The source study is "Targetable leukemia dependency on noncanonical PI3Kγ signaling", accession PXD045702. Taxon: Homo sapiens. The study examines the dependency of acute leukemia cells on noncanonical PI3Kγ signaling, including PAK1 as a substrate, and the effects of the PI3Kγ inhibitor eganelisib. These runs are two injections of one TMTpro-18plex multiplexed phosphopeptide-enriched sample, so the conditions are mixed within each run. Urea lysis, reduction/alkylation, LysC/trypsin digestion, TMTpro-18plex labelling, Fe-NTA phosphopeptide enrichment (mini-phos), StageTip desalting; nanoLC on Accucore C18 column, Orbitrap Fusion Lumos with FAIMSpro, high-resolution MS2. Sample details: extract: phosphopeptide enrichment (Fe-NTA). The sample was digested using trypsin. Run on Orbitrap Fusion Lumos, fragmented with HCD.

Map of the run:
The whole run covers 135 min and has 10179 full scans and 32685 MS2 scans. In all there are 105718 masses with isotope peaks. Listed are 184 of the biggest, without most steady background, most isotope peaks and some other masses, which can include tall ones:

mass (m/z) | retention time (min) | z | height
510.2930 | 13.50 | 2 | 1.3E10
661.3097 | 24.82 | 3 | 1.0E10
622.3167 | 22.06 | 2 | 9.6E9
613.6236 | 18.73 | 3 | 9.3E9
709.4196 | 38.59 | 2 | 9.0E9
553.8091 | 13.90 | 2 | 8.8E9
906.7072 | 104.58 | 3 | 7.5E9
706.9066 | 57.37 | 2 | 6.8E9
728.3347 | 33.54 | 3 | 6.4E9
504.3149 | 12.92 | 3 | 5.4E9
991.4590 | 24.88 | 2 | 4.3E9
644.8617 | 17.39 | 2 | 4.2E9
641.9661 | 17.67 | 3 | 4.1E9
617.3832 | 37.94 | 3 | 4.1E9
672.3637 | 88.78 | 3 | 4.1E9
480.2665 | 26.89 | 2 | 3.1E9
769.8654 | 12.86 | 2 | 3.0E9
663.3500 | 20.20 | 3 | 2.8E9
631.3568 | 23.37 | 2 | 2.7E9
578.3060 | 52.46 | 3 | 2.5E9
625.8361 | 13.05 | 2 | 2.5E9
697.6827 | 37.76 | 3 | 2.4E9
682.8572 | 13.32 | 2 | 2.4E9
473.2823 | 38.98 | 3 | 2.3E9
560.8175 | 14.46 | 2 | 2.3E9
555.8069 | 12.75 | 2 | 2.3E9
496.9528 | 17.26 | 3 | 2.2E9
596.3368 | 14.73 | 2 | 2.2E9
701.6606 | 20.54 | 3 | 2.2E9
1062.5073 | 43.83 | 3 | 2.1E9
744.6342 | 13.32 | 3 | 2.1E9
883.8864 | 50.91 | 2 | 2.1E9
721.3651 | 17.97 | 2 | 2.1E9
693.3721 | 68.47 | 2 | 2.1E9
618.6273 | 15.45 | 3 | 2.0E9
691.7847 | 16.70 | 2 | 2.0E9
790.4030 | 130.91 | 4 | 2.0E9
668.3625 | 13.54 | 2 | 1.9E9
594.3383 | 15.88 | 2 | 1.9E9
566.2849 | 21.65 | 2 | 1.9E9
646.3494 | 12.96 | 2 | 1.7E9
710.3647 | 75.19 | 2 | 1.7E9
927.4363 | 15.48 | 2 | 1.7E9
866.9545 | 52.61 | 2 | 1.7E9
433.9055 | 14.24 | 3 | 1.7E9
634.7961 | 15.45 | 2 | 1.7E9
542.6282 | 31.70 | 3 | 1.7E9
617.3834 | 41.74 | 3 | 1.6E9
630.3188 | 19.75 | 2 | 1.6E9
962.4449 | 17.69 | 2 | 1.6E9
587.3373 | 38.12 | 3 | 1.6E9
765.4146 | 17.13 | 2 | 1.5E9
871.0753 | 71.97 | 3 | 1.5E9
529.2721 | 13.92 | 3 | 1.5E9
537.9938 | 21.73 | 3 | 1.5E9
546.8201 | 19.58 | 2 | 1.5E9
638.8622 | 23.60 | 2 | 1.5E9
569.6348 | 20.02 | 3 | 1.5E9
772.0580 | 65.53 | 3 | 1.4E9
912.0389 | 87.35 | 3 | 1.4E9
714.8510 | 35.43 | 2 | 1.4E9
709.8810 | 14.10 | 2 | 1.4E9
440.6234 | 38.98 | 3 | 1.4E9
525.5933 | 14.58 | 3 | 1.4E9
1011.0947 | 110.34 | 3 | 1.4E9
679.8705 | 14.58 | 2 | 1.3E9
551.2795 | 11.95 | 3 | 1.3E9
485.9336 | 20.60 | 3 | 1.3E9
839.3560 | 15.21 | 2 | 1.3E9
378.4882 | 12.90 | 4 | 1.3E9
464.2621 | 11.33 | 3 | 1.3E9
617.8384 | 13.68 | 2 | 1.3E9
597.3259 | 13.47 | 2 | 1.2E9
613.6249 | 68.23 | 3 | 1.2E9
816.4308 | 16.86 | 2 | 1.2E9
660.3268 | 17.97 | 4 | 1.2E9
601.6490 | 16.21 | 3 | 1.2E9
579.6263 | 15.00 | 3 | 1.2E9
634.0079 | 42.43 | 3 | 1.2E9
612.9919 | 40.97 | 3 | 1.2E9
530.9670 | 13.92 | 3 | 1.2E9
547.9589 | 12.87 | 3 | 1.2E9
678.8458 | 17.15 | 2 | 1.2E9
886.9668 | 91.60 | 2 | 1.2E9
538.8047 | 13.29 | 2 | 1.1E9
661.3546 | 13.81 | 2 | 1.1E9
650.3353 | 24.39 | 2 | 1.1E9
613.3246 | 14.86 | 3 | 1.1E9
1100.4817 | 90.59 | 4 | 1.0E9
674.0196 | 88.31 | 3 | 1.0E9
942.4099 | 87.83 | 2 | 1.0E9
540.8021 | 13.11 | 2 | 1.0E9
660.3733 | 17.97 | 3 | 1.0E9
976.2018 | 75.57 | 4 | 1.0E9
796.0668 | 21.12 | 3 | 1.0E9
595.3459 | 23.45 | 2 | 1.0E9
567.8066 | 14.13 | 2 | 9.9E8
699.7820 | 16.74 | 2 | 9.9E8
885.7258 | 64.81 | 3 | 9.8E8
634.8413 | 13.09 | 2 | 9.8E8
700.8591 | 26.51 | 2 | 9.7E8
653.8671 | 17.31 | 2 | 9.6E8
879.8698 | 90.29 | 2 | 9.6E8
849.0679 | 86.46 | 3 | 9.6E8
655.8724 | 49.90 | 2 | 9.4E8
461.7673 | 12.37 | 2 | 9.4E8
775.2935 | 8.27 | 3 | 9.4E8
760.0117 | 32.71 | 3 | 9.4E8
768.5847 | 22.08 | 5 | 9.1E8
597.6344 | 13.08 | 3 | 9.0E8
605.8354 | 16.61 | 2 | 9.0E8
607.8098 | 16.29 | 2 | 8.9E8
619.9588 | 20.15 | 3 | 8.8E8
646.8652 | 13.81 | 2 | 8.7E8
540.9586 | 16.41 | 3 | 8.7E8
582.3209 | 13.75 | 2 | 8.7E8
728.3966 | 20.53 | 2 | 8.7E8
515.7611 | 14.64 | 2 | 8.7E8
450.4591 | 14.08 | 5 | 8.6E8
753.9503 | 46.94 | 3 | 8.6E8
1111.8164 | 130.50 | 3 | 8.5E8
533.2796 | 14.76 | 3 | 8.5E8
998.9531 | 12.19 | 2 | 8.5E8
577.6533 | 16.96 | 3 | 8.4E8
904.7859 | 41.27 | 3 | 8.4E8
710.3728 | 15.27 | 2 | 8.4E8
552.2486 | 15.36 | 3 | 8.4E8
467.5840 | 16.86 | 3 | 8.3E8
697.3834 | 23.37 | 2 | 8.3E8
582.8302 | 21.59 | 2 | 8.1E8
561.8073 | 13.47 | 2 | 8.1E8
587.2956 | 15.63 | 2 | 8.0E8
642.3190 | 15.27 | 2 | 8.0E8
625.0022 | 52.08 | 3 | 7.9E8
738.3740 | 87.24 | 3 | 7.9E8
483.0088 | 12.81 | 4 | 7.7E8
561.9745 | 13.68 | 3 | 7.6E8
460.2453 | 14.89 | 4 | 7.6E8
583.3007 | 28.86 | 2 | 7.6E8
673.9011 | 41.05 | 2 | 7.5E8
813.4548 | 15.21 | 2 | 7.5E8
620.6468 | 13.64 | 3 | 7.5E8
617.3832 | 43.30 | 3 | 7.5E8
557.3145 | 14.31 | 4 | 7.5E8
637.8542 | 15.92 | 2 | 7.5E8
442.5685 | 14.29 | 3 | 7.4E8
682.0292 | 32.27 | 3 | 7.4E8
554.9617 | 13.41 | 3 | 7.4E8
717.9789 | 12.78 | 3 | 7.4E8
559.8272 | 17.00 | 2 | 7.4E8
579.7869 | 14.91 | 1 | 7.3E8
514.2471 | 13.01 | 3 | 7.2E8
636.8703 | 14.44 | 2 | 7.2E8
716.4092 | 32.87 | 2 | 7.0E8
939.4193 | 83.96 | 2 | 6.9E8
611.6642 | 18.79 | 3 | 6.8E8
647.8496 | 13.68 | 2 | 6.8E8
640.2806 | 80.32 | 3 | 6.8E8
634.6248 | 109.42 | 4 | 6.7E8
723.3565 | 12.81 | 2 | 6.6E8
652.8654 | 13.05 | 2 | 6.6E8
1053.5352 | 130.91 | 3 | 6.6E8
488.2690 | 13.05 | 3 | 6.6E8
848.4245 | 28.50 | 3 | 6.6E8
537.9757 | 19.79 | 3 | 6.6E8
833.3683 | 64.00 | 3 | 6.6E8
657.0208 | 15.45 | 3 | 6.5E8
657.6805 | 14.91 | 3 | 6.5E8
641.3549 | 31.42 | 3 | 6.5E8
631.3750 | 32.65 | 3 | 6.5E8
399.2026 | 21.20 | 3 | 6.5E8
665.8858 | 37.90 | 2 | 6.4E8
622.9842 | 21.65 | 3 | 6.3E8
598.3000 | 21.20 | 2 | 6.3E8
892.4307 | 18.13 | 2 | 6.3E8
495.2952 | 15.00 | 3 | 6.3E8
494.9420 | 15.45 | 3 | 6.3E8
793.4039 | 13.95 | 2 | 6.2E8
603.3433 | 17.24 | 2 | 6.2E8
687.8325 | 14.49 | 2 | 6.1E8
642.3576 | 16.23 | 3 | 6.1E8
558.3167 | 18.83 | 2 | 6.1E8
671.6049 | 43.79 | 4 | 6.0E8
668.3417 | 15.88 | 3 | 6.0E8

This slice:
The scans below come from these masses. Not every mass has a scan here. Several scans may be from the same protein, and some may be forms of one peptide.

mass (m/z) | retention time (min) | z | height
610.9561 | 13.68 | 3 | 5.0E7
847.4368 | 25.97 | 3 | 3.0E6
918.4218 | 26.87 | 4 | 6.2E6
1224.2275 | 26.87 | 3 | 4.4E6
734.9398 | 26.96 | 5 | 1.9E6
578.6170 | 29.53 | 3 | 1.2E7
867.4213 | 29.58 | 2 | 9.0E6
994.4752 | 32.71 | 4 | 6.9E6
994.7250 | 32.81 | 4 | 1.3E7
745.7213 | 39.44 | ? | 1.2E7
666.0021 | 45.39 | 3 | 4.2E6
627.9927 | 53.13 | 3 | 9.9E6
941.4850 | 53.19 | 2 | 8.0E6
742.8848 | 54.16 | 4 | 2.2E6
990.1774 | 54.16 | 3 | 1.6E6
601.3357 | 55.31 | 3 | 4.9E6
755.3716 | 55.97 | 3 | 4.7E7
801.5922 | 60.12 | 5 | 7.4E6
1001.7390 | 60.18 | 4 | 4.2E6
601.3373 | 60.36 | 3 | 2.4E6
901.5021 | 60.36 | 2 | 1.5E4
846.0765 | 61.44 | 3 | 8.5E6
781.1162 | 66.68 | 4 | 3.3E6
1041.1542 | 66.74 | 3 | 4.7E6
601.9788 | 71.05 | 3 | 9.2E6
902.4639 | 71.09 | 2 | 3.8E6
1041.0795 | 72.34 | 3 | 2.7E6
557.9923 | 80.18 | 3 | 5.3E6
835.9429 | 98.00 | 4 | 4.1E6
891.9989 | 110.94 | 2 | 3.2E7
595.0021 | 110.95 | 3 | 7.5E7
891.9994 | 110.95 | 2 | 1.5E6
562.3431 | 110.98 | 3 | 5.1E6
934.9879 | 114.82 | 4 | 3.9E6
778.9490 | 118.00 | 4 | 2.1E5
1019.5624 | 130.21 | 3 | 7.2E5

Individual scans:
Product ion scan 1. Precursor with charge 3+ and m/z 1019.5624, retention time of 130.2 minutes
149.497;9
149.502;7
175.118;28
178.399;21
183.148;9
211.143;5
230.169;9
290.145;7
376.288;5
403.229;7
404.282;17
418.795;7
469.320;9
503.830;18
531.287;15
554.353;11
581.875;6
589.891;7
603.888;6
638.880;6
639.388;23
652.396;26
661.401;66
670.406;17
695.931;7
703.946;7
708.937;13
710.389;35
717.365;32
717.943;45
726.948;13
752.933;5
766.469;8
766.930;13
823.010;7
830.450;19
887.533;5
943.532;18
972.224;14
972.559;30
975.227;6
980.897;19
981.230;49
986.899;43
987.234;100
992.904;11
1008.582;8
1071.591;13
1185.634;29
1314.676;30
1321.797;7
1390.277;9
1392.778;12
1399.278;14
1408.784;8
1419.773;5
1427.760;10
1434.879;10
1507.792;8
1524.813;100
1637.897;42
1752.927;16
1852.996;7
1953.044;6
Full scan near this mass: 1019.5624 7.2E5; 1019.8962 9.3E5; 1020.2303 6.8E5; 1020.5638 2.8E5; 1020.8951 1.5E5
Labelled peaks: y12 1524.813, prec-H3PO4^3 iso1 987.234, b7-H3PO4^2 661.401, b8-H3PO4^2 717.943, prec-H3PO4^3 986.899, y13 1637.897, b7^2 710.389, y5 717.365, y10 1314.676, y9 1185.634, y1 175.118, y6 830.450, y7 943.532, b4-H3PO4^2 503.830, b1 404.282, y14 1752.927, y4 531.287, b8^2 766.930, y8 1071.591, b19-H3PO4^2 1392.778, b5-H3PO4^2 554.353, y11 1427.760, b8-H3PO4 1434.879, internal LP-CO 183.148, b3^2 469.320, b9-H3PO4^2 766.469, b13-H3PO4^2 1008.582, y12-NH3 1507.792, b10-H3PO4^2 823.010, y2 290.145, y3 403.229, b7-H3PO4 1321.797, b2^2 418.795, b6-H3PO4^2 603.888, y16 1953.044, b11-H3PO4^2 887.533, internal LP 211.143, a1 376.288, b7 1419.773
Best match: (+304.21)-VK(+304.21)TS(+79.97)TVDLPIENQLLWQIDR, 95%
Source protein: Heat shock 70 kDa protein 4 (HSPA4, P34932)

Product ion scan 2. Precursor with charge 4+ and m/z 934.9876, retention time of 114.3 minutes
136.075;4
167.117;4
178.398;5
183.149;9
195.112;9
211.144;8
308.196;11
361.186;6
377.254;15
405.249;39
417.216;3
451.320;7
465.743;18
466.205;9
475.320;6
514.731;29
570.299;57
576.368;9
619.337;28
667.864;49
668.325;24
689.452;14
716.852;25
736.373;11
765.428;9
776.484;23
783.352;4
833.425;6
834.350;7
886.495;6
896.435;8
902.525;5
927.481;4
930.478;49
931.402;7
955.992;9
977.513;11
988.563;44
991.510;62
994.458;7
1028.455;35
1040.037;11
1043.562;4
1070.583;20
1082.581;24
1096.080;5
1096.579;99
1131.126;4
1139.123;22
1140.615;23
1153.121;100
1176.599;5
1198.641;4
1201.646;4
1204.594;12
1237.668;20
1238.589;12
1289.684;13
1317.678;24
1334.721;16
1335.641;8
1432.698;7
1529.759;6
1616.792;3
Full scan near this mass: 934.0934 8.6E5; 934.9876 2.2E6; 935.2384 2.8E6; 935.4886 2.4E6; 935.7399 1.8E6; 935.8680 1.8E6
Labelled peaks: b20^2 1153.121, b19^2 1096.579, b17^2 991.510, y6 570.299, prec-H2O^4 930.478, y14-H3PO4^2 667.864, b7 988.563, internal LPPP 405.249, y10 1028.455, y10^2 514.731, y13-H3PO4^2 619.337, y14^2 716.852, y13^2 668.325, b5 776.484, y12-H3PO4 1140.615, y23-H3PO4^2 1070.583, y13-H3PO4 1237.668, y10-H3PO4^2 465.743, y14-H3PO4 1334.721, b4 689.452, b23-H2O^2 1289.684, y12 1238.589, b18^2 1040.037, internal LPP 308.196, y8-H3PO4 736.373, y9^2 466.205, b3 576.368, internal PP 195.112, internal PL-CO 183.149, b16^2 955.992, internal PL 211.144, y13 1335.641, y9 931.402, y14 1432.698, y8 834.350, b2 475.320, y9-H3PO4 833.425, b15^2 927.481, internal PP-CO 167.117, b21^2 1201.646, y11-H3PO4 1043.562, y9-H3PO4^2 417.216
Best match: (+304.21)-GLTLSPDPEERPGAEGAPLLPPPLPPPS(+79.97)PPGSGR, 99%
Source protein: Golgi resident protein GCP60 (ACBD3, Q9H3P7)

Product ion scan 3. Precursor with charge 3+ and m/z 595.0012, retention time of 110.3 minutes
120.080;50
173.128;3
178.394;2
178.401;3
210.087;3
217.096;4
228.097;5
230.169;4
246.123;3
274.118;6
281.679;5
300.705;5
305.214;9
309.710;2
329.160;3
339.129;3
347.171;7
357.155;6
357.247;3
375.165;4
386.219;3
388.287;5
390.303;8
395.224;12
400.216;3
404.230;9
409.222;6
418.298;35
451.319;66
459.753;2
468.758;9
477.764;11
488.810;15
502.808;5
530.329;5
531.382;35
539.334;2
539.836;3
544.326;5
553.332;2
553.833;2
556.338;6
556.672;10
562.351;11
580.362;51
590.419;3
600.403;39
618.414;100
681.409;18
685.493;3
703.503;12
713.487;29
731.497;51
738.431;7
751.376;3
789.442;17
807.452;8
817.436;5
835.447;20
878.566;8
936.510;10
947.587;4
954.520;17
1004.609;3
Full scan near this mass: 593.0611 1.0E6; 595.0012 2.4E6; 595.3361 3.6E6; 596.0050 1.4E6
Labelled peaks: b3 618.414, y1 451.319, b4 731.497, y2 580.362, immonium F 120.080, b3-H2O 600.403, b2 531.382, b1 418.298, b4-H2O 713.487, y3 681.409, y6-H3PO4 954.520, a4 703.503, y2-H2O 562.351, y6-H3PO4^2 477.764, cleaved tag 305.214, y5-H3PO4^2 404.230, a1 390.303, b5 878.566, y5-H3PO4 807.452, y4 738.431, y2-H2O^2 281.679, b6-H3PO4 947.587, a3 590.419, b7-H3PO4 1004.609
Best match: (+304.21)-IISIFS(+79.97)GTEK(+304.21), 99%
Source protein: Serine/threonine-protein kinase PAK 2 (PAK2, Q13177)

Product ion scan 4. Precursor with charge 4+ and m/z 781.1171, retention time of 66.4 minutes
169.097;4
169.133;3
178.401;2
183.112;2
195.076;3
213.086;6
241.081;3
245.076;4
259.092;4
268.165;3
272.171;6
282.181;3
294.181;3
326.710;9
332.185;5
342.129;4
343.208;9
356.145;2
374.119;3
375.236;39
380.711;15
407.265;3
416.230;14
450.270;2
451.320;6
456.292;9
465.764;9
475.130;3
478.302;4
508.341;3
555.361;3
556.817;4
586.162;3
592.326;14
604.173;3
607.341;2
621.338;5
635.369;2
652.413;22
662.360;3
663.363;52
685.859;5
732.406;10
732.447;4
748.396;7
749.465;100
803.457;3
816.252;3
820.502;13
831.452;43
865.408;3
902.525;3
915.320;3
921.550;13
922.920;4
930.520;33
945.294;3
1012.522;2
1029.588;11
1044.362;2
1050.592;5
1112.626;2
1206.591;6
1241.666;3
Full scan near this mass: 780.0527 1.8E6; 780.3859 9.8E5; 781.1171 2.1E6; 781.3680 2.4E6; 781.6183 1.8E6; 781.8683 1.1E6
Labelled peaks: y7 749.465, b4 663.363, b6 831.452, y7^2 375.236, b7 930.520, y6 652.413, b3 592.326, y9 921.550, y8 820.502, b8 1029.588, y6^2 326.710, y4 456.292, y3 343.208, y2 272.171, y10 1050.592, internal AP 169.097, internal ED 245.076, internal EE 259.092, internal PPVIA 478.302, y5 555.361, internal EE-H2O 241.081, internal PAV 268.165, b10-H3PO4 1241.666, internal PPVI 407.265, a7 902.525, internal PPV 294.181, a6 803.457, internal EDDD 475.130, internal IAP 282.181, internal EED 374.119, a4 635.369, b9-H3PO4 1112.626
Best match: (+304.21)-GTEAPAVVT(+79.97)EEEDDDEETAPPVIAPR, 99%
Source protein: Serine/threonine-protein kinase PAK 2 (PAK2, Q13177)

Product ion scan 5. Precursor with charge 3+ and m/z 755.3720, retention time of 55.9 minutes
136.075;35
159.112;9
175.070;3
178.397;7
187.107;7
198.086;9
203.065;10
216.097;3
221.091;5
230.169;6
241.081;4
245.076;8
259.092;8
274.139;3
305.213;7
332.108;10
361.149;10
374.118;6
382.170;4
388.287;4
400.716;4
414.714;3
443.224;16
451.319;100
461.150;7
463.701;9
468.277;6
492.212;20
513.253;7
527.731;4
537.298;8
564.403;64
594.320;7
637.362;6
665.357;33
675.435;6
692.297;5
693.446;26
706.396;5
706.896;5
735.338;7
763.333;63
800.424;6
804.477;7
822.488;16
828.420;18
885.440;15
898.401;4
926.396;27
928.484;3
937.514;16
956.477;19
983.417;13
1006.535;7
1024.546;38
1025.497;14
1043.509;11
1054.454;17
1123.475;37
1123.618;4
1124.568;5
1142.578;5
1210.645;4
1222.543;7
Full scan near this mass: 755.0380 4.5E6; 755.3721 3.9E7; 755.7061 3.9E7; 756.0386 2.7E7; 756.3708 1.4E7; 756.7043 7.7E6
Labelled peaks: y1 451.319, y2 564.403, b4 763.333, y6 1024.546, b8-H2O 1123.475, immonium Y 136.075, b4-H3PO4 665.357, b5 926.396, y3 693.446, b7-H3PO4 956.477, b5-H3PO4 828.420, b7 1054.454, y4 822.488, y5 937.514, b6-H3PO4 885.440, b6 983.417, b8-H3PO4 1043.509, internal SD 203.065, internal SDE 332.108, internal GAS-H2O 198.086, internal SV-CO 159.112, internal EE 259.092, internal DE 245.076, b2-H3PO4 537.298, a4 735.338, b9-H2O 1222.543, internal SV 187.107, internal SDEE 461.150, b3-H3PO4 594.320, cleaved tag 305.213, y6-H2O 1006.535, y4-H2O 804.477, b1 468.277, internal DEE 374.118, y3-H2O 675.435, b3 692.297, b9-H3PO4 1142.578, internal YG 221.091, internal EE-H2O 241.081, y8 1210.645, y7 1123.618, a5 898.401, internal GAS 216.097, internal SVS 274.139, internal SD-CO 175.070
Best match: (+304.21)-YS(+79.97)GAYGASVSDEELK(+304.21), 99%
Source protein: MICOS complex subunit MIC19 (CHCHD3, Q9NX63)

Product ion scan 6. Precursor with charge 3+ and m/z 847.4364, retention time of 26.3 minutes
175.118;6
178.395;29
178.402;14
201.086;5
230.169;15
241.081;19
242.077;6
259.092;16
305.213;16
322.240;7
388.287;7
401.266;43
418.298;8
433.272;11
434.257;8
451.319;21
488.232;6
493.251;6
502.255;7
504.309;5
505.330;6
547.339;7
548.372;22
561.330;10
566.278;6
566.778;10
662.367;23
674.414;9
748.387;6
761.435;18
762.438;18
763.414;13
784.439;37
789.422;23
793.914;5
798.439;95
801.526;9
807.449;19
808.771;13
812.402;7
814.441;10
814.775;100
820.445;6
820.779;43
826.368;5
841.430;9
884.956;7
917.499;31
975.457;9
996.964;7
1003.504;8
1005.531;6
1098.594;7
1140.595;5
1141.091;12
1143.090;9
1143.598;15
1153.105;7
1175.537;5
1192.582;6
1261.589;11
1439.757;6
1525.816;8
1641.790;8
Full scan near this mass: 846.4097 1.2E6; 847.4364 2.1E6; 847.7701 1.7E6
Labelled peaks: prec-H3PO4^3 814.775, y4^2 401.266, b7 917.499, y2 548.372, y1 451.319, cleaved tag 305.213, y13-H3PO4^2 763.414, b1 433.272, b3 561.330, y4 801.526, b4 674.414, prec-H2O^3 841.430, y13-H3PO4 1525.816, b16-H3PO4 1641.790, y16-H3PO4^2 884.956, y13^2 812.402, b18^2 996.964, y19-H3PO4^2 1005.531, b2 504.309
Best match: (+304.21)-QAGIGGEPAAAGAGC(+57.02)S(+79.97)PRPK(+304.21), 90%
Source protein: Male-specific lethal 1 homolog (MSL1, Q68DK7)

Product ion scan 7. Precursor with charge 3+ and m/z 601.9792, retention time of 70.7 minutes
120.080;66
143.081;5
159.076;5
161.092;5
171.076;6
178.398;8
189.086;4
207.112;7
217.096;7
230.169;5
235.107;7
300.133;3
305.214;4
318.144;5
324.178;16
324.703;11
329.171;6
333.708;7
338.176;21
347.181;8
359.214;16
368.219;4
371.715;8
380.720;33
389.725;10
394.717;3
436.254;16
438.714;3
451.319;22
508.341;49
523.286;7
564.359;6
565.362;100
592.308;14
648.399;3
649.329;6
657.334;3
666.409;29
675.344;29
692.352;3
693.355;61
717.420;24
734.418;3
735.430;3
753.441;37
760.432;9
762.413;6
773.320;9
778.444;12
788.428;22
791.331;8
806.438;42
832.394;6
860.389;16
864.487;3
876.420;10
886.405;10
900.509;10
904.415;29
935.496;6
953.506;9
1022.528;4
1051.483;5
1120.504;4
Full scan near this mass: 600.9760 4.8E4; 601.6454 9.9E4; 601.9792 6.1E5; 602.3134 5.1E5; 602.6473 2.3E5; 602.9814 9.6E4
Labelled peaks: y3 565.362, immonium F 120.080, b4-H3PO4 693.355, y2 508.341, b5-H3PO4 806.438, y5 753.441, y4 666.409, b5 904.415, y1 451.319, b1 436.254, b3-H3PO4 592.308, y4-H2O^2 324.703, a5 876.420, y6 900.509, b5-H2O 886.405, b6-H3PO4 953.506, b4-H2O 773.320, b4 791.331, internal FS 235.107, y4^2 333.708, internal FS-H2O 217.096, b2 523.286, internal FS-CO 207.112, internal ST-H2O 171.076, b6 1051.483, internal ST-CO 161.092, internal TG 159.076, internal ST 189.086, cleaved tag 305.214, y5-H2O^2 368.219, b7-H2O 1120.504, y5-H2O 735.430, y4-H2O 648.399
Best match: (+304.21)-MSS(+79.97)TIFSTGGK(+304.21), 95%
Source protein: Serine/threonine-protein kinase PAK 2 (PAK2, Q13177)

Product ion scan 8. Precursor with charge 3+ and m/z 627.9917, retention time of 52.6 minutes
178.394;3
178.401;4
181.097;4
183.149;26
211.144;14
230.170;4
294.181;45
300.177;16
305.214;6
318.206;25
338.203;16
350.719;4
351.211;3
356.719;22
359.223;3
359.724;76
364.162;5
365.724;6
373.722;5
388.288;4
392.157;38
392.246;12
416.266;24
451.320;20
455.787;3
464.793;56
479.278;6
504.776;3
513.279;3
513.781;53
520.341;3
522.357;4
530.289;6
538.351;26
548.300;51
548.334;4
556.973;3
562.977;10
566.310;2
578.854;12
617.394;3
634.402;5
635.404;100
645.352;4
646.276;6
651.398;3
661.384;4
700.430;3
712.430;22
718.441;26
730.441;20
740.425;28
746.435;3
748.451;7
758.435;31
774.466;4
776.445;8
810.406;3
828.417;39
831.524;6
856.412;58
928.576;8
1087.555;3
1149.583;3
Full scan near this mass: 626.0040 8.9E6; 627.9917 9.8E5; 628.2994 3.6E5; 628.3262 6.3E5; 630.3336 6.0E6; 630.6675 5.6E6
Labelled peaks: y3 635.404, y4-H3PO4^2 359.724, b5 856.412, y6-H3PO4^2 464.793, y6^2 513.781, b3-H3PO4 548.300, a5 828.417, internal PLT(+79.97) 392.157, b5-H3PO4 758.435, y2 538.351, internal PI-CO 183.149, y4-H3PO4 718.441, y3^2 318.206, y5-H3PO4^2 416.266, y1 451.320, internal PI 211.144, b1 392.246, y6-H3PO4 928.576, b2 479.278, cleaved tag 305.214, b3 646.276, y5-H3PO4 831.524, b4-H3PO4 645.352, b8-H3PO4 1149.583, y3-H2O 617.394, y2-H2O 520.341, y6-H2O^2 504.776
Best match: (+304.21)-SSS(+79.97)PIPLT(+79.97)PSK(+304.21), 98%
Source protein: MSL complex subunit 3 (MSL3, Q8N5Y2)

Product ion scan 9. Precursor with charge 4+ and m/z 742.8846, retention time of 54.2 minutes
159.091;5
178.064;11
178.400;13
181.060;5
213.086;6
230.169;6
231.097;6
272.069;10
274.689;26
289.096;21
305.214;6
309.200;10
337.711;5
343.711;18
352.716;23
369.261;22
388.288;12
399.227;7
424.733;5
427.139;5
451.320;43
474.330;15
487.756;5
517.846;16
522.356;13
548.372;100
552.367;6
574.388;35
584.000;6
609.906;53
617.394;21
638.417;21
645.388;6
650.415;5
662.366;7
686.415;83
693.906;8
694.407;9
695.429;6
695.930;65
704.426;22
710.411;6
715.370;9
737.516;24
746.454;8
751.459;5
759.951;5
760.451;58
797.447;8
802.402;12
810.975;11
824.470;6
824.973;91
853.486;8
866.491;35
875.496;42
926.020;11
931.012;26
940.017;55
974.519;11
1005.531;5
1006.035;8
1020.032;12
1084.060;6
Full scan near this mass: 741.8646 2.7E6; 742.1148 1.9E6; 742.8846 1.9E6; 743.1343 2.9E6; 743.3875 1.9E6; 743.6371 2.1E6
Labelled peaks: y2 548.372, b10^2 824.973, b8^2 695.930, b9^2 760.451, b12^2 940.017, b6^2 609.906, y1 451.320, b11^2 875.496, b5^2 574.388, b11-H2O^2 866.491, b12-H2O^2 931.012, y2^2 274.689, b1 737.516, y4-H3PO4^2 352.716, b1^2 369.261, y4-H3PO4 704.426, b7^2 638.417, internal C(+57.02)Q 289.096, y3-H3PO4 617.394, b4^2 517.846, b3^2 474.330, b13^2 1020.032, y4 802.402, y3-H3PO4^2 309.200, y3 715.370, cleaved tag 305.214, internal ET 231.097, b14^2 1084.060, internal ET-H2O 213.086
Best match: (+304.21)-K(+304.21)PLSLAGDEETEC(+57.02)QSS(+79.97)PK(+304.21), 99%
Source protein: tRNA 2'-phosphotransferase 1 (TRPT1, Q86TN4)

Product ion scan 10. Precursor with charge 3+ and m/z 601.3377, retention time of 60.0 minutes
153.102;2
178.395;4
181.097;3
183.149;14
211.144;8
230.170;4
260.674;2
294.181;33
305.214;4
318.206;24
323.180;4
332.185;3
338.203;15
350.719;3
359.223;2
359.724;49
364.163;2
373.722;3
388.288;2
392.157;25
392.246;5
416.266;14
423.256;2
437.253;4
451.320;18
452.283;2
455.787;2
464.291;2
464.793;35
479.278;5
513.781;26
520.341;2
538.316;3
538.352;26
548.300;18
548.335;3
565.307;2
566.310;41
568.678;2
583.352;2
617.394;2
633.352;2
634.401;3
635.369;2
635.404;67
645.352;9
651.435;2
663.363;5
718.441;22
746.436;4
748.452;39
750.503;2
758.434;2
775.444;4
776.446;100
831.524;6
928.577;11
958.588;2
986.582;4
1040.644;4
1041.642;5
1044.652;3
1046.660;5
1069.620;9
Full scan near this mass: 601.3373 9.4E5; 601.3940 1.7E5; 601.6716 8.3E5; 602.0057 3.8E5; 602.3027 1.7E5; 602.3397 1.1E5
Against scan 8, this peptide measures about 79.96 Da lighter. The peaks in common include scan 8's b1, b2, y1, y2, y3, y3^2 and y6^2. Moved by the same mass: that scan's b3 to 566.310, b5 to 776.446.
Labelled peaks: b5 776.446, y3 635.404, y4-H3PO4^2 359.724, b3 566.310, a5 748.452, y6-H3PO4^2 464.793, y6^2 513.781, y2 538.352, internal PLT(+79.97) 392.157, y3^2 318.206, y4-H3PO4 718.441, y1 451.320, b3-H2O 548.300, internal PI-CO 183.149, y5-H3PO4^2 416.266, y6-H3PO4 928.577, b8-H3PO4 1069.620, b4-H2O 645.352, internal PI 211.144, y5-H3PO4 831.524, b2 479.278, b4 663.363, b1 392.246, b7 986.582, cleaved tag 305.214, a3 538.316, y2-H2O^2 260.674, a4 635.369, y3-H2O 617.394, b5-H2O 758.434, a7 958.588, y2-H2O 520.341, prec-H3PO4^3 568.678
Best match: (+304.21)-SSSPIPLT(+79.97)PSK(+304.21), 99%
Source protein: MSL complex subunit 3 (MSL3, Q8N5Y2)

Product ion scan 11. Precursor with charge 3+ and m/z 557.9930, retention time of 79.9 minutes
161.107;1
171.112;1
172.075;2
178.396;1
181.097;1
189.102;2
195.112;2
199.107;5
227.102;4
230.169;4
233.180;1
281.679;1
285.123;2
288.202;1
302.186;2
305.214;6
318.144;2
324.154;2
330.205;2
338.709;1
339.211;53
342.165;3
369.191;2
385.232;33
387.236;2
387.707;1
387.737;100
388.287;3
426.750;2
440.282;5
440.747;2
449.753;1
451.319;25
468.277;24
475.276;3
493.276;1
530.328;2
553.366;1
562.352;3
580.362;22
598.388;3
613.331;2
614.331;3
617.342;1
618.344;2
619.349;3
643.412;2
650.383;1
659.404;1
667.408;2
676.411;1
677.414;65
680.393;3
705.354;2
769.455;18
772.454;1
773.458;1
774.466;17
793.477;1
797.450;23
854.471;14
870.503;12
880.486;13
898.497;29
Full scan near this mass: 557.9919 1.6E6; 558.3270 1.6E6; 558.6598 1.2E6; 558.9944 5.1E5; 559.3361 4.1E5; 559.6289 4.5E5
Labelled peaks: y4^2 387.737, y3 677.414, y3^2 339.211, b5 898.497, y1 451.319, b1 468.277, b4 797.450, y2 580.362, a4 769.455, y4 774.466, b5-H2O 880.486, a5 870.503, cleaved tag 305.214, internal TP 199.107, a1 440.282, internal PE 227.102, y2-H2O 562.352, internal PP 195.112, internal PPE 324.154, y3-H2O^2 330.205, internal S(-18.01)FT 318.144, y2-H2O^2 281.679, internal TP-H2O 181.097, b3 650.383, y3-H2O 659.404, a2 553.366, internal TP-CO 171.112
Best match: (+304.21)-YLS(-18.01)FTPPEK(+304.21), 80%; else something unlisted, 20%
Source protein: Serine/threonine-protein kinase PAK 2 (PAK2, Q13177), if the peptide is right

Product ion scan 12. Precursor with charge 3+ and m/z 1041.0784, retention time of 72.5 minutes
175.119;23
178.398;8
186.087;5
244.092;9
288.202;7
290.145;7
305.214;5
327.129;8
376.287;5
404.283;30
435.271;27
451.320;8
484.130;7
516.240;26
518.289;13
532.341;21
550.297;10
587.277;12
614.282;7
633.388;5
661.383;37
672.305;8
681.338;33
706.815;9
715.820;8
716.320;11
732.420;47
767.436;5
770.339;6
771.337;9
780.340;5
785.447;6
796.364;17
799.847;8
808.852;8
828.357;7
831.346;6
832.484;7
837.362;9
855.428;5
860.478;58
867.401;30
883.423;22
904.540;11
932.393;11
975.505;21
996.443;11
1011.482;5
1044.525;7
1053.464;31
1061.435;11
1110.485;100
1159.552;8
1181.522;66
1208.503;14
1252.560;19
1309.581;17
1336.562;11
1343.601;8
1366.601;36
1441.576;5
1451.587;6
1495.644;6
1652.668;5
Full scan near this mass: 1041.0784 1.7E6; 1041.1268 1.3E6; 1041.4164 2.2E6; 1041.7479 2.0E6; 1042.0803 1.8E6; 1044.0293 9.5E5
Labelled peaks: y10 1110.485, y11 1181.522, b5 860.478, b4 732.420, b3 661.383, y14 1366.601, y5 681.338, y9 1053.464, y7 867.401, b1 404.283, y3 435.271, y1 175.119, b2 532.341, b6 975.505, y12 1252.560, y6 796.364, y13 1309.581, y8 996.443, y4 550.297, internal QD 244.092, b8-H3PO4 1159.552, y2 288.202, a5 832.484, b7-H3PO4 1044.525, y15 1495.644, internal GGA 186.087, a1 376.287, cleaved tag 305.214, a3 633.388, b10-H3PO4 1441.576
Best match: (+304.21)-VQEAQDS(+79.97)DS(+79.97)DSEGGAAGGEADMDFLR, 75%; else (+304.21)-VQEAQDS(+79.97)DSDS(+79.97)EGGAAGGEADMDFLR, 20%
Source protein: NAD-dependent protein deacetylase sirtuin-2 (SIRT2, Q8IXJ6)

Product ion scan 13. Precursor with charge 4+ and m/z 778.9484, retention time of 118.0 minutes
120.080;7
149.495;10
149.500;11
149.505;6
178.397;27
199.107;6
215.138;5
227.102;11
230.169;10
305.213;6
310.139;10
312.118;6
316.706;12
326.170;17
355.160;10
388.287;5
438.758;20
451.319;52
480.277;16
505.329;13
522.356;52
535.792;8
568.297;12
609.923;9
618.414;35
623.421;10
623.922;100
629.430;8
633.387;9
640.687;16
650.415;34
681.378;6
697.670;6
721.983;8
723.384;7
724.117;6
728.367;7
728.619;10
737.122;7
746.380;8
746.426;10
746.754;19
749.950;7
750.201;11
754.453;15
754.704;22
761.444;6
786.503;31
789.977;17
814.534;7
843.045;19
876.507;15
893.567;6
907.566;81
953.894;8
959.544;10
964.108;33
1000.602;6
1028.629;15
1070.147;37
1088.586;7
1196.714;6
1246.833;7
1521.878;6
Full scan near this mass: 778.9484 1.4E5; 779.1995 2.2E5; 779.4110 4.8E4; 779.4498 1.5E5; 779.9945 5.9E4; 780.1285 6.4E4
Labelled peaks: b6^2 623.922, b11^2 907.566, y2 522.356, y1 451.319, b14-H3PO4^2 1070.147, b3 618.414, y3 650.415, b12^2 964.108, b9^2 786.503, prec-H3PO4^4 iso1 754.704, y5^2 438.758, b10^2 843.045, internal PVE 326.170, y6-H3PO4^2 480.277, b13^2 1028.629, prec-H3PO4^4 754.453, y5 876.507, b2 505.329, internal PVEIE 568.297, internal PE 227.102, internal PEQ 355.160, y6-H3PO4 959.544, y3-NH3 633.387, b8^2 721.983, internal PVK(+304.21) 629.430, b5 814.534, b6 1246.833, y7-H3PO4 1088.586, internal PVEIEI 681.378, cleaved tag 305.213, y4-H2O 761.444, internal PE-CO 199.107
Best match: (+304.21)-SLLPVK(+304.21)PVEIEIET(+79.97)PEQAK(+304.21), 99%
Source protein: DNA repair protein complementing XP-C cells (XPC, Q01831)

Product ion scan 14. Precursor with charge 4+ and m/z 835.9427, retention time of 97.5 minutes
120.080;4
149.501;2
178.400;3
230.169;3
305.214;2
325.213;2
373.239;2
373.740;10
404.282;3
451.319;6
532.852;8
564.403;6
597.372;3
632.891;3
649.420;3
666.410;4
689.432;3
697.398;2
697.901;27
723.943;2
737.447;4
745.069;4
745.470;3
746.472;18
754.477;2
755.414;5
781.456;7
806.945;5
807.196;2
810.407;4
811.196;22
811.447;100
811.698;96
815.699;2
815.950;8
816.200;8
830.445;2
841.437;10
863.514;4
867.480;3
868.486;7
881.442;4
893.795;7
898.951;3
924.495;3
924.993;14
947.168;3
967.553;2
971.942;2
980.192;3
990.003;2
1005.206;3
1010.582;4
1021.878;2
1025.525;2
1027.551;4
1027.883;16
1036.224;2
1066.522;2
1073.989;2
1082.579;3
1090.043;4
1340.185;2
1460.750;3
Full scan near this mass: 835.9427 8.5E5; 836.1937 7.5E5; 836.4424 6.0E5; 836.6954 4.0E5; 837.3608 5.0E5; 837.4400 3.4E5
Labelled peaks: prec-H3PO4^4 811.447, prec-H3PO4^4 iso1 811.698, y9^2 697.901, b12-H3PO4^2 924.993, y12^2 841.437, b4^2 532.852, b9-H3PO4^2 781.456, y2 564.403, y1 451.319, y10^2 755.414, y5 863.514, immonium F 120.080, y17-H3PO4^2 1090.043, y6 1010.582, b5^2 597.372, b11-H3PO4^2 867.480, b6^2 632.891, b1 404.282, y13^2 898.951, b7^2 689.432, b8-H3PO4^2 723.943, cleaved tag 305.214, b9^2 830.445, y16-H3PO4^2 1025.525, y15-H3PO4^2 990.003, b19-H3PO4^2 1340.185
Best match: (+304.21)-VIK(+304.21)DEALS(+79.97)DGDDLRDFPSDLK(+304.21), 99%
Source protein: DNA repair protein complementing XP-C cells (XPC, Q01831)

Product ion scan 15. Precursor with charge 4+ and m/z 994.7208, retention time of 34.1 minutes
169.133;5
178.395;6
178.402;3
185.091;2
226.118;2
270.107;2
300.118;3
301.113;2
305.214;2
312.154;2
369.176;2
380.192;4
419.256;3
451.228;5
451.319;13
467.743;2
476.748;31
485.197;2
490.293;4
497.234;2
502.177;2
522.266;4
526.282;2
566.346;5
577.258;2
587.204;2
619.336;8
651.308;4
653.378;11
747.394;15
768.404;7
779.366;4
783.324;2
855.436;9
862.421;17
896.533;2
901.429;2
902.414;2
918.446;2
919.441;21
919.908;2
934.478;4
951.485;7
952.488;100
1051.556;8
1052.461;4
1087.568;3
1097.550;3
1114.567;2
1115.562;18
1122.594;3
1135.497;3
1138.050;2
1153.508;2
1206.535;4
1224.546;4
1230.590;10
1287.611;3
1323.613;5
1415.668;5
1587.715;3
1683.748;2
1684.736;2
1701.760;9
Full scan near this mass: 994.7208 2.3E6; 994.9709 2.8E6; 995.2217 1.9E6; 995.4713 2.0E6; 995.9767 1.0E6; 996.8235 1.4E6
Labelled peaks: y6 952.488, y6^2 476.748, b6 919.441, b8 1115.562, b5 862.421, b4 747.394, y1 451.319, y3 653.378, b9 1230.590, y5 855.436, b14 1701.760, b3 619.336, y7 1051.556, y4 768.404, y2 566.346, b11 1415.668, internal PGPQA 451.228, b2 490.293, y6-H2O 934.478, internal PGPQ 380.192, internal PGPQAA 522.266, a8 1087.568, b1 419.256, b10 1287.611, b13 1587.715, internal PSD 300.118, y8 1122.594, b8-H2O 1097.550, y7^2 526.282, y20^2 1138.050, b14-NH3 1684.736, internal PQ 226.118, y6-H2O^2 467.743, internal PS 185.091, internal PSDSD 502.177, b6-H2O 901.429, internal PVDGQ 497.234, internal QN(+0.98)G 301.113, b14-H2O 1683.748, cleaved tag 305.214, internal PVD 312.154, internal N(+0.98)GP 270.107, internal N(+0.98)GPV 369.176, b6-NH3 902.414
Best match: (+304.21)-NAEQN(+0.98)GPVDGQGDNPGPQAAEQGTDTAVPSDSDK(+304.21), 99%
Source protein: Heat shock 70 kDa protein 4 (HSPA4, P34932)

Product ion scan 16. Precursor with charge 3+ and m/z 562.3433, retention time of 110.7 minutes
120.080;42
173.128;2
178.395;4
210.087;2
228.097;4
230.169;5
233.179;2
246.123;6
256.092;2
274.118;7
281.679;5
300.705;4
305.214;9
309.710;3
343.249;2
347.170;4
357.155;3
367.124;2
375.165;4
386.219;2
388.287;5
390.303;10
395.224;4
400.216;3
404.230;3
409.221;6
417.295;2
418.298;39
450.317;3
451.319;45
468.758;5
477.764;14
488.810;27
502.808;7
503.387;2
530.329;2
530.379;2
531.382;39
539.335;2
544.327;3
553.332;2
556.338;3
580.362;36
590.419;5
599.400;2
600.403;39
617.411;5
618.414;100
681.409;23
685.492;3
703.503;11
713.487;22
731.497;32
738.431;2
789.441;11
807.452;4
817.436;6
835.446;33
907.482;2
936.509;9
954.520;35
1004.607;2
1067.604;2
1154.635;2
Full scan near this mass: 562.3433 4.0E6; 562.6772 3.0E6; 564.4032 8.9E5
Compared with scan 3, this peptide measures about 97.97 Da lighter. Recurring here: scan 3's b1, b2, b3, b4, y1, y2, y3 and y4.
Labelled peaks: b3 618.414, y1 451.319, immonium F 120.080, b2 531.382, b1 418.298, b3-H2O 600.403, y2 580.362, y6 954.520, b4 731.497, y3 681.409, b4-H2O 713.487, y6^2 477.764, a4 703.503, y5-H2O 789.441, a1 390.303, y6-H2O 936.509, cleaved tag 305.214, internal FS(-18.01)G 274.118, y2-H2O^2 281.679, y6-H2O^2 468.758, a3 590.419, y5-H2O^2 395.224, internal FS(-18.01)GT 375.165, internal S(-18.01)GT 228.097, y5 807.452, prec-H2O^3 556.338, y5^2 404.230, y8 1154.635, internal S(-18.01)GT-H2O 210.087, a2 503.387, y7 1067.604, y4 738.431, b7 1004.607
Best match: (+304.21)-IISIFS(-18.01)GTEK(+304.21), 90%
Source protein: Serine/threonine-protein kinase PAK 2 (PAK2, Q13177)

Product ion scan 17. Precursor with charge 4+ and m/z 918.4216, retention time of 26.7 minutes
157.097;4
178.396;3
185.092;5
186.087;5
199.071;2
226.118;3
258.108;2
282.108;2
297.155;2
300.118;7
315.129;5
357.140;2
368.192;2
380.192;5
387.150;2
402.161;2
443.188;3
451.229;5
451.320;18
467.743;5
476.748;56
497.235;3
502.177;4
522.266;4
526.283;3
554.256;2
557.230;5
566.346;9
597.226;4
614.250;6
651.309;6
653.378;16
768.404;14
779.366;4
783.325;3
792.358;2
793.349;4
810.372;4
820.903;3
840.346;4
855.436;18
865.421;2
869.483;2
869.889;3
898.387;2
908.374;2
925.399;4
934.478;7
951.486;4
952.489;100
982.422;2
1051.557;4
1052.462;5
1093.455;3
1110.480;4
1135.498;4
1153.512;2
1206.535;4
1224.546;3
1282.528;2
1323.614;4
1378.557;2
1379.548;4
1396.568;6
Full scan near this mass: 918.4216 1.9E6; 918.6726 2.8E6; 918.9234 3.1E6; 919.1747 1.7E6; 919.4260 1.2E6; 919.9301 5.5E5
Against scan 15, this peptide measures about 305.20 Da lighter. The peaks in common include that scan's y2, y3, y4, y5, y6, y6^2, y7 and y7^2. Moved by the same mass: that scan's b5 to 557.230, b6 to 614.250, b8 to 810.372, b9 to 925.399, b10 to 982.422.
Labelled peaks: y6 952.489, y6^2 476.748, y5 855.436, y1 451.320, y3 653.378, y4 768.404, y2 566.346, internal PSD 300.118, y6-H2O 934.478, b6 614.250, b14 1396.568, b2 186.087, internal PGPQA 451.229, b3 315.129, y6-H2O^2 467.743, internal PGPQ 380.192, b5 557.230, internal PS 185.092, y7 1051.557, internal PGPQAA 522.266, b8 810.372, internal PS-CO 157.097, internal PSDSD 502.177, b8-NH3 793.349, b9 925.399, b14-NH3 1379.548, b11 1110.480, b6-NH3 597.226, y7^2 526.283, b11-NH3 1093.455, b4 443.188, internal PQ 226.118, internal PVDGQ 497.235, internal PSDS 387.150, internal PVDGQG 554.256, internal PSD-H2O 282.108, b14-H2O 1378.557, b8-H2O 792.358, internal NGPV 368.192, internal EQ 258.108, internal PQA 297.155, internal QGTD 402.161, b13 1282.528, b10 982.422, b9-NH3 908.374
Best match: NAEQNGPVDGQGDNPGPQAAEQGTDTAVPSDSDK(+304.21), 99%
Source protein: Heat shock 70 kDa protein 4 (HSPA4, P34932)

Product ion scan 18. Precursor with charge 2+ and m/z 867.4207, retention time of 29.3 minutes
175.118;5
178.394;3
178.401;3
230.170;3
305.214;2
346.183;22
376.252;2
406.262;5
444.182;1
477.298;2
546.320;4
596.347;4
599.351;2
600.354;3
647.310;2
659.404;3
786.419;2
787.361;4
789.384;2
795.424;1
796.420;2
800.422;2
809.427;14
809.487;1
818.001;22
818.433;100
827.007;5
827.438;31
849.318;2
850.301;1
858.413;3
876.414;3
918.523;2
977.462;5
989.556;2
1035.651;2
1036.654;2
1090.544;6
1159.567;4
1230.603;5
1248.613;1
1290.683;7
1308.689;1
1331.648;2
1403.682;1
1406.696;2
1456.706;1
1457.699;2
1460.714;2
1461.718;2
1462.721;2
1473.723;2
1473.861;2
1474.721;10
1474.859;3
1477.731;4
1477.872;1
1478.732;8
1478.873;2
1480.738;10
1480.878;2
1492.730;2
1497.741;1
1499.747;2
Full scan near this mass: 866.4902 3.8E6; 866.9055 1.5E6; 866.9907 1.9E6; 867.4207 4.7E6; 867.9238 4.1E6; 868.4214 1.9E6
Labelled peaks: prec-H3PO4^2 818.433, y3 346.183, b11-H3PO4 1290.683, y11 1090.544, y1 175.118, y13-H3PO4 1230.603, b1 406.262, y10 977.462, y12-H3PO4 1159.567, b3-H3PO4 546.320, y9 876.414, b4-H3PO4 659.404, y8 789.384, cleaved tag 305.214, b2 477.298, b8-H3PO4 989.556, b7-H3PO4 918.523, y6 647.310, y4-NH3 444.182
Best match: (+304.21)-TAS(+79.97)LTSAASVDGNR, 99%
Source protein: Protein NDRG2 (NDRG2, Q9UN36)

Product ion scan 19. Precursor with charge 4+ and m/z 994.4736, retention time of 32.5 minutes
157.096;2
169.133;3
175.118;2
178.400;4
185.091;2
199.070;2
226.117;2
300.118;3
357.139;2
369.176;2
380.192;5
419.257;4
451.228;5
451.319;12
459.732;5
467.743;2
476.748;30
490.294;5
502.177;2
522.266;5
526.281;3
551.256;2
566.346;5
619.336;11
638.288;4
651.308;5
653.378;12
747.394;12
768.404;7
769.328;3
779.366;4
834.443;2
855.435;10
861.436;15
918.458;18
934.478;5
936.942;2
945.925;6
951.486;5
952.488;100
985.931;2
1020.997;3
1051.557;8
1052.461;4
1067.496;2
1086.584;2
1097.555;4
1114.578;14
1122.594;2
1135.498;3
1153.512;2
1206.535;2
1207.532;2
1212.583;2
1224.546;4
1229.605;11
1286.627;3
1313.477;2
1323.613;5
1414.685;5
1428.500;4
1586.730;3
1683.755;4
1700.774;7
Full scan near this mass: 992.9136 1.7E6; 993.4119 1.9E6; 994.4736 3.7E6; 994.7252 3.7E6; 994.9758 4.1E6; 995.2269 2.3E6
Compared with scan 17, this peptide measures about 304.21 Da heavier. The peaks in common include scan 17's y2, y3, y4, y5, y6, y6^2, y7 and y7^2. Moved by the same mass: that scan's b2 to 490.294, b3 to 619.336, b4 to 747.394, b5 to 861.436, b6 to 918.458.
Labelled peaks: y6 952.488, y6^2 476.748, b6 918.458, b5 861.436, b8 1114.578, y3 653.378, b4 747.394, y1 451.319, b3 619.336, b9 1229.605, y5 855.435, y7 1051.557, b14 1700.774, y4 768.404, y2 566.346, y6-H2O 934.478, b11 1414.685, b2 490.294, internal PGPQAA 522.266, internal PGPQA 451.228, internal PGPQ 380.192, b14-NH3 1683.755, b1 419.257, b8-NH3 1097.555, internal PSD 300.118, b13 1586.730, b10 1286.627, y7^2 526.281, a8 1086.584, y8 1122.594, internal PS-CO 157.096, internal PSDSD 502.177, b9-NH3 1212.583, internal PQ 226.117, internal GPVD 369.176, internal PS 185.091, y6-H2O^2 467.743
Best match: (+304.21)-NAEQNGPVDGQGDNPGPQAAEQGTDTAVPSDSDK(+304.21), 99%
Source protein: Heat shock 70 kDa protein 4 (HSPA4, P34932)

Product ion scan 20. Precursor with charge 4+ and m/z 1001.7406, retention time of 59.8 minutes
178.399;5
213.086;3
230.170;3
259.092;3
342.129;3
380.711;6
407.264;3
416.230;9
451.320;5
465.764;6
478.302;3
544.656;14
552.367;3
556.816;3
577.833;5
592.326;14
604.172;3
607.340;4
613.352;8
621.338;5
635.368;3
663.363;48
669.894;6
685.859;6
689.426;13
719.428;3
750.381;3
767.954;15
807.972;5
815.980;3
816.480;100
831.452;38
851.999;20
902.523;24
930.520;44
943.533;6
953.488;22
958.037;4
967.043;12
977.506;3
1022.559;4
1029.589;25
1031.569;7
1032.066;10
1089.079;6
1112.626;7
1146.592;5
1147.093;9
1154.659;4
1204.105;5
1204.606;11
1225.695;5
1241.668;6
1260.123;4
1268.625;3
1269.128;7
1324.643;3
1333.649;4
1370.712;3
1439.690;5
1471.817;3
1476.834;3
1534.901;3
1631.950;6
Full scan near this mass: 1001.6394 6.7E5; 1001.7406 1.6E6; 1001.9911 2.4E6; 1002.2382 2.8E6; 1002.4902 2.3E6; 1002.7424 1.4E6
Relative to scan 4, the neutral mass is about 882.49 Da heavier. The peaks in common include that scan's b3, b4, b6, b7 and b8. Shifted by that mass, divided by the ion's charge: that scan's y2 to 1154.659 (y7 here), y3 to 1225.695 (y8 here), y6 to 1534.901 (y11 here), y6^2 to 767.954 (y11^2 here), y7 to 1631.950 (y12 here).
Labelled peaks: y12^2 816.480, b4 663.363, b7 930.520, b6 831.452, b8 1029.589, y14^2 902.523, y13^2 851.999, y11^2 767.954, b3 592.326, y12^3 544.656, y3 689.426, y15^2 967.043, y19^2 iso1 1204.606, y16^2 iso1 1032.066, y18^2 iso1 1147.093, y8^2 613.352, y16^2 1031.569, b9-H3PO4 1112.626, y20^2 iso1 1269.128, y12 1631.950, y17^2 1089.079, y9^2 669.894, b10-H3PO4 1241.668, y19^2 1204.105, y1 451.320, y12-NH3^2 807.972, y18^2 1146.592, y8 1225.695, y7^2 577.833, y16-H2O^2 1022.559, y20-NH3^2 1260.123, y7 1154.659, y15-H2O^2 958.037, internal PPVI 407.264, y2 552.367, b11-H3PO4 1370.712, a4 635.368, y20^2 1268.625, y10^2 719.428, internal EE 259.092, y21-NH3^2 1324.643, internal PPVIA 478.302, y11 1534.901, internal PD 213.086
Best match: (+304.21)-GTEAPAVVT(+79.97)EEEDDDEETAPPVIAPRPDHTK(+304.21), 99%
Source protein: Serine/threonine-protein kinase PAK 2 (PAK2, Q13177)

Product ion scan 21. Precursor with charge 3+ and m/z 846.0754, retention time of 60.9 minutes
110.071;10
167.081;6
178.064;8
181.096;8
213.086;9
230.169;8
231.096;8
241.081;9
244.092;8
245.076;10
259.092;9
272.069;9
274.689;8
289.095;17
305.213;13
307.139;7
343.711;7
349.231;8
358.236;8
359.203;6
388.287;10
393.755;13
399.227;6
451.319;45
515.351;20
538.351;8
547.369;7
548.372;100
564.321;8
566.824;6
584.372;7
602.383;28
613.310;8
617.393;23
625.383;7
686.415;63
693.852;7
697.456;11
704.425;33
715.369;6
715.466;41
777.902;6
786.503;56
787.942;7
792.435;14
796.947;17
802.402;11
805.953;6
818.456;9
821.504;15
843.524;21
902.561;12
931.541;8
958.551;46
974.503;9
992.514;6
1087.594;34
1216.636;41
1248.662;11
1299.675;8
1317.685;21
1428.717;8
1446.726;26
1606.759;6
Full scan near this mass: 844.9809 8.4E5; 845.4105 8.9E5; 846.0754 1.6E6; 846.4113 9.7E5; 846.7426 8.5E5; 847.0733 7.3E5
Relative to scan 9, the neutral mass is about 432.30 Da lighter. Recurring here: that scan's y1, y2, y2^2, y3 and y4.
Labelled peaks: y2 548.372, b5 786.503, b7 958.551, y1 451.319, b9 1216.636, b4 715.466, b8 1087.594, y4-H3PO4 704.425, b3 602.383, b11 1446.726, y3-H3PO4 617.393, b6 843.524, b10 1317.685, b2 515.351, internal C(+57.02)Q 289.095, cleaved tag 305.213, b4-H2O 697.456, y4 802.402, internal DE 245.076, internal EE-H2O 241.081, internal ET-H2O 213.086, internal EE 259.092, y2^2 274.689, b11-H2O 1428.717, internal ET 231.096, internal AGD 244.092, b10-H2O 1299.675, b3-H2O 584.372, y3 715.369, y6-H3PO4 992.514, b12 1606.759
Best match: (+304.21)-PLSLAGDEETEC(+57.02)QSS(+79.97)PK(+304.21), 98%
Source protein: tRNA 2'-phosphotransferase 1 (TRPT1, Q86TN4)

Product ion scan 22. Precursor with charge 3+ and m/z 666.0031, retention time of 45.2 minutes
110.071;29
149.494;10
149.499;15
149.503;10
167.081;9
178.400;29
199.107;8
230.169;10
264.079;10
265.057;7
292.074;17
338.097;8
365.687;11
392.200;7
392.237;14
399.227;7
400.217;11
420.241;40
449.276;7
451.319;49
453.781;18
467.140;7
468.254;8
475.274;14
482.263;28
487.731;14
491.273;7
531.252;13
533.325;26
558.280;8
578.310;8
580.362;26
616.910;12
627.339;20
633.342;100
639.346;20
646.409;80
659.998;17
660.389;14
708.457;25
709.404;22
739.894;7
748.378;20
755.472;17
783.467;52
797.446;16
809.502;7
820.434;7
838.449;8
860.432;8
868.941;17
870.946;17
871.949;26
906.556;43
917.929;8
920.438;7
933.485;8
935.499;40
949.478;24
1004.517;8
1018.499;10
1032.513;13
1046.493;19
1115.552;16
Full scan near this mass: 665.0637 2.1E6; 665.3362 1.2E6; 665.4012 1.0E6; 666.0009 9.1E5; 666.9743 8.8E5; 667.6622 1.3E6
Labelled peaks: prec-H3PO4^3 633.342, y1 451.319, y6 906.556, b1 420.241, y4 708.457, b5-H3PO4 748.378, y6^2 453.781, prec-H2O^3 659.998, b3 578.310, y5 809.502, y12-H3PO4^2 739.894, b2 491.273
Best match: (+304.21)-DASTS(+79.97)PM(+15.99)PTGSLK(+304.21), 80%; else (+304.21)-DAST(+79.97)SPM(+15.99)PTGSLK(+304.21), 15%
Source protein: Protein hinderin (KIAA1328, Q86T90)

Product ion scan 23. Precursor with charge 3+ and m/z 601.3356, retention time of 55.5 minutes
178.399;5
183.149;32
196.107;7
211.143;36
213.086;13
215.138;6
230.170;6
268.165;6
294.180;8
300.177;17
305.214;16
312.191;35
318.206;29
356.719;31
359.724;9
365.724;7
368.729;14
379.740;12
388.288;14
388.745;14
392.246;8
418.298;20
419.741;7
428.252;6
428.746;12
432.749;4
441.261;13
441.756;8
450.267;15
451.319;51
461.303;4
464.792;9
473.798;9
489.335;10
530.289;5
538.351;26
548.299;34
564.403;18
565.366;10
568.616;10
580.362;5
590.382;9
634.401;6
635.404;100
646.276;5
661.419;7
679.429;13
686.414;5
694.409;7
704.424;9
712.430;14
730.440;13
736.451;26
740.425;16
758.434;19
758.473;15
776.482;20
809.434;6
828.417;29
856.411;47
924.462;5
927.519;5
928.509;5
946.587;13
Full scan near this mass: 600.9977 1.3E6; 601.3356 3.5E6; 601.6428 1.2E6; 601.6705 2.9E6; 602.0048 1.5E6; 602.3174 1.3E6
The same precursor as scan 10, but 5 min earlier. A modification may sit on another residue here, which would move the fragments between the two sites. Recurring here: that scan's b1, y1, y2, y3 and y3^2.
Labelled peaks: y3 635.404, y1 451.319, b5 856.411, internal PLT 312.191, b3-H3PO4 548.299, a5 828.417, y3^2 318.206, y4 736.451, y2 538.351, b5-H3PO4 758.434, cleaved tag 305.214, y4^2 368.729, y6 946.587, y6-H2O^2 464.792, y6^2 473.798, y4-H2O^2 359.724, internal PLT-H2O 294.180, b1 392.246, b3 646.276
Best match: (+304.21)-SSS(+79.97)PIPLTPSK(+304.21), 75%; else (+304.21)-SS(+79.97)SPIPLTPSK(+304.21), 20%
Source protein: MSL complex subunit 3 (MSL3, Q8N5Y2)

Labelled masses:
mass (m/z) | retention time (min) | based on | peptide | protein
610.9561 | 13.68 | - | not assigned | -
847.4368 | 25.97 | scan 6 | (+304.21)-QAGIGGEPAAAGAGC(+57.02)S(+79.97)PRPK(+304.21) | MSL1
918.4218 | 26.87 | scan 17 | NAEQNGPVDGQGDNPGPQAAEQGTDTAVPSDSDK(+304.21) | HSPA4
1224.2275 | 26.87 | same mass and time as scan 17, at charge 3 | NAEQNGPVDGQGDNPGPQAAEQGTDTAVPSDSDK(+304.21) | HSPA4
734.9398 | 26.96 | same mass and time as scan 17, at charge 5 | NAEQNGPVDGQGDNPGPQAAEQGTDTAVPSDSDK(+304.21) | HSPA4
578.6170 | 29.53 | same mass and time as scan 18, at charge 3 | (+304.21)-TAS(+79.97)LTSAASVDGNR | NDRG2
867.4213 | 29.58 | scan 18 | (+304.21)-TAS(+79.97)LTSAASVDGNR | NDRG2
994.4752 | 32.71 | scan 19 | (+304.21)-NAEQNGPVDGQGDNPGPQAAEQGTDTAVPSDSDK(+304.21) | HSPA4
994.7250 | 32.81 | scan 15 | (+304.21)-NAEQN(+0.98)GPVDGQGDNPGPQAAEQGTDTAVPSDSDK(+304.21) | HSPA4
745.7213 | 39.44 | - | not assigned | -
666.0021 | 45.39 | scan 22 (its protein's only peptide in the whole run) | (+304.21)-DASTS(+79.97)PM(+15.99)PTGSLK(+304.21) (site uncertain) | KIAA1328 (rests on one peptide)
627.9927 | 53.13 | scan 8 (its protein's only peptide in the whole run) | (+304.21)-SSS(+79.97)PIPLT(+79.97)PSK(+304.21) | MSL3 (rests on one peptide)
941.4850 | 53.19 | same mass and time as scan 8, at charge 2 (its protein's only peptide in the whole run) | (+304.21)-SSS(+79.97)PIPLT(+79.97)PSK(+304.21) | MSL3 (rests on one peptide)
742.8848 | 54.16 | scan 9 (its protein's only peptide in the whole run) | (+304.21)-K(+304.21)PLSLAGDEETEC(+57.02)QSS(+79.97)PK(+304.21) | TRPT1 (rests on one peptide)
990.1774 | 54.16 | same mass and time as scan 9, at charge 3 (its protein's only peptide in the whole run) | (+304.21)-K(+304.21)PLSLAGDEETEC(+57.02)QSS(+79.97)PK(+304.21) | TRPT1 (rests on one peptide)
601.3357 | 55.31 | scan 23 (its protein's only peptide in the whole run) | (+304.21)-SSS(+79.97)PIPLTPSK(+304.21) (site uncertain) | MSL3 (rests on one peptide)
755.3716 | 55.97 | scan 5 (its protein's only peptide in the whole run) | (+304.21)-YS(+79.97)GAYGASVSDEELK(+304.21) | CHCHD3 (rests on one peptide)
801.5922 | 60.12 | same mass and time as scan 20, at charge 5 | (+304.21)-GTEAPAVVT(+79.97)EEEDDDEETAPPVIAPRPDHTK(+304.21) | PAK2
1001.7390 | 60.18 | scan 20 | (+304.21)-GTEAPAVVT(+79.97)EEEDDDEETAPPVIAPRPDHTK(+304.21) | PAK2
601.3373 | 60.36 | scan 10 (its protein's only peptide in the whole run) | (+304.21)-SSSPIPLT(+79.97)PSK(+304.21) | MSL3 (rests on one peptide)
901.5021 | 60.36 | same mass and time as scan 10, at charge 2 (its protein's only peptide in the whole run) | (+304.21)-SSSPIPLT(+79.97)PSK(+304.21) | MSL3 (rests on one peptide)
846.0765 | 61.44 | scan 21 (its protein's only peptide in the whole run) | (+304.21)-PLSLAGDEETEC(+57.02)QSS(+79.97)PK(+304.21) | TRPT1 (rests on one peptide)
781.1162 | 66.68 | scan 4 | (+304.21)-GTEAPAVVT(+79.97)EEEDDDEETAPPVIAPR | PAK2
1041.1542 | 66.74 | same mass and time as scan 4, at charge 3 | (+304.21)-GTEAPAVVT(+79.97)EEEDDDEETAPPVIAPR | PAK2
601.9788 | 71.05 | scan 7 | (+304.21)-MSS(+79.97)TIFSTGGK(+304.21) | PAK2
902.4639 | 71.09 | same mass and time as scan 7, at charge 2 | (+304.21)-MSS(+79.97)TIFSTGGK(+304.21) | PAK2
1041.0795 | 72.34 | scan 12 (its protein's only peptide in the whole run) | (+304.21)-VQEAQDS(+79.97)DS(+79.97)DSEGGAAGGEADMDFLR (site uncertain) | SIRT2 (rests on one peptide)
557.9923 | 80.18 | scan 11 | (+304.21)-YLS(-18.01)FTPPEK(+304.21) (uncertain) | PAK2, if the peptide is right
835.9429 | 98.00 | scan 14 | (+304.21)-VIK(+304.21)DEALS(+79.97)DGDDLRDFPSDLK(+304.21) | XPC
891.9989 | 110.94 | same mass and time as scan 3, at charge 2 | (+304.21)-IISIFS(+79.97)GTEK(+304.21) | PAK2
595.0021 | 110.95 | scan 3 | (+304.21)-IISIFS(+79.97)GTEK(+304.21) | PAK2
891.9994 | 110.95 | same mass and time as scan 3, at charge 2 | (+304.21)-IISIFS(+79.97)GTEK(+304.21) | PAK2
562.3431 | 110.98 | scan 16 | (+304.21)-IISIFS(-18.01)GTEK(+304.21) | PAK2
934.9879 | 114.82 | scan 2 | (+304.21)-GLTLSPDPEERPGAEGAPLLPPPLPPPS(+79.97)PPGSGR | ACBD3
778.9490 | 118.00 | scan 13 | (+304.21)-SLLPVK(+304.21)PVEIEIET(+79.97)PEQAK(+304.21) | XPC
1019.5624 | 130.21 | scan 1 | (+304.21)-VK(+304.21)TS(+79.97)TVDLPIENQLLWQIDR | HSPA4

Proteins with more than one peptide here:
- Scans 1, 15, 17 and 19: 2 peptides of Heat shock 70 kDa protein 4 (HSPA4, P34932). These scans cover residues 572-591 and 799-832 of its 840 residues.
- Scans 3, 4, 7, 16 and 20: 4 peptides of Serine/threonine-protein kinase PAK 2 (PAK2, Q13177). These scans cover residues 18-28, 53-62 and 161-191 of its 524 residues. Scan 11 may belong here too.
- Scans 9 and 21: 2 peptides of tRNA 2'-phosphotransferase 1 (TRPT1, Q86TN4). These scans cover residues 225-242 of its 253 residues.
- Scans 13 and 14: 2 peptides of DNA repair protein complementing XP-C cells (XPC, Q01831). These scans cover residues 87-107 and 156-174 of its 940 residues.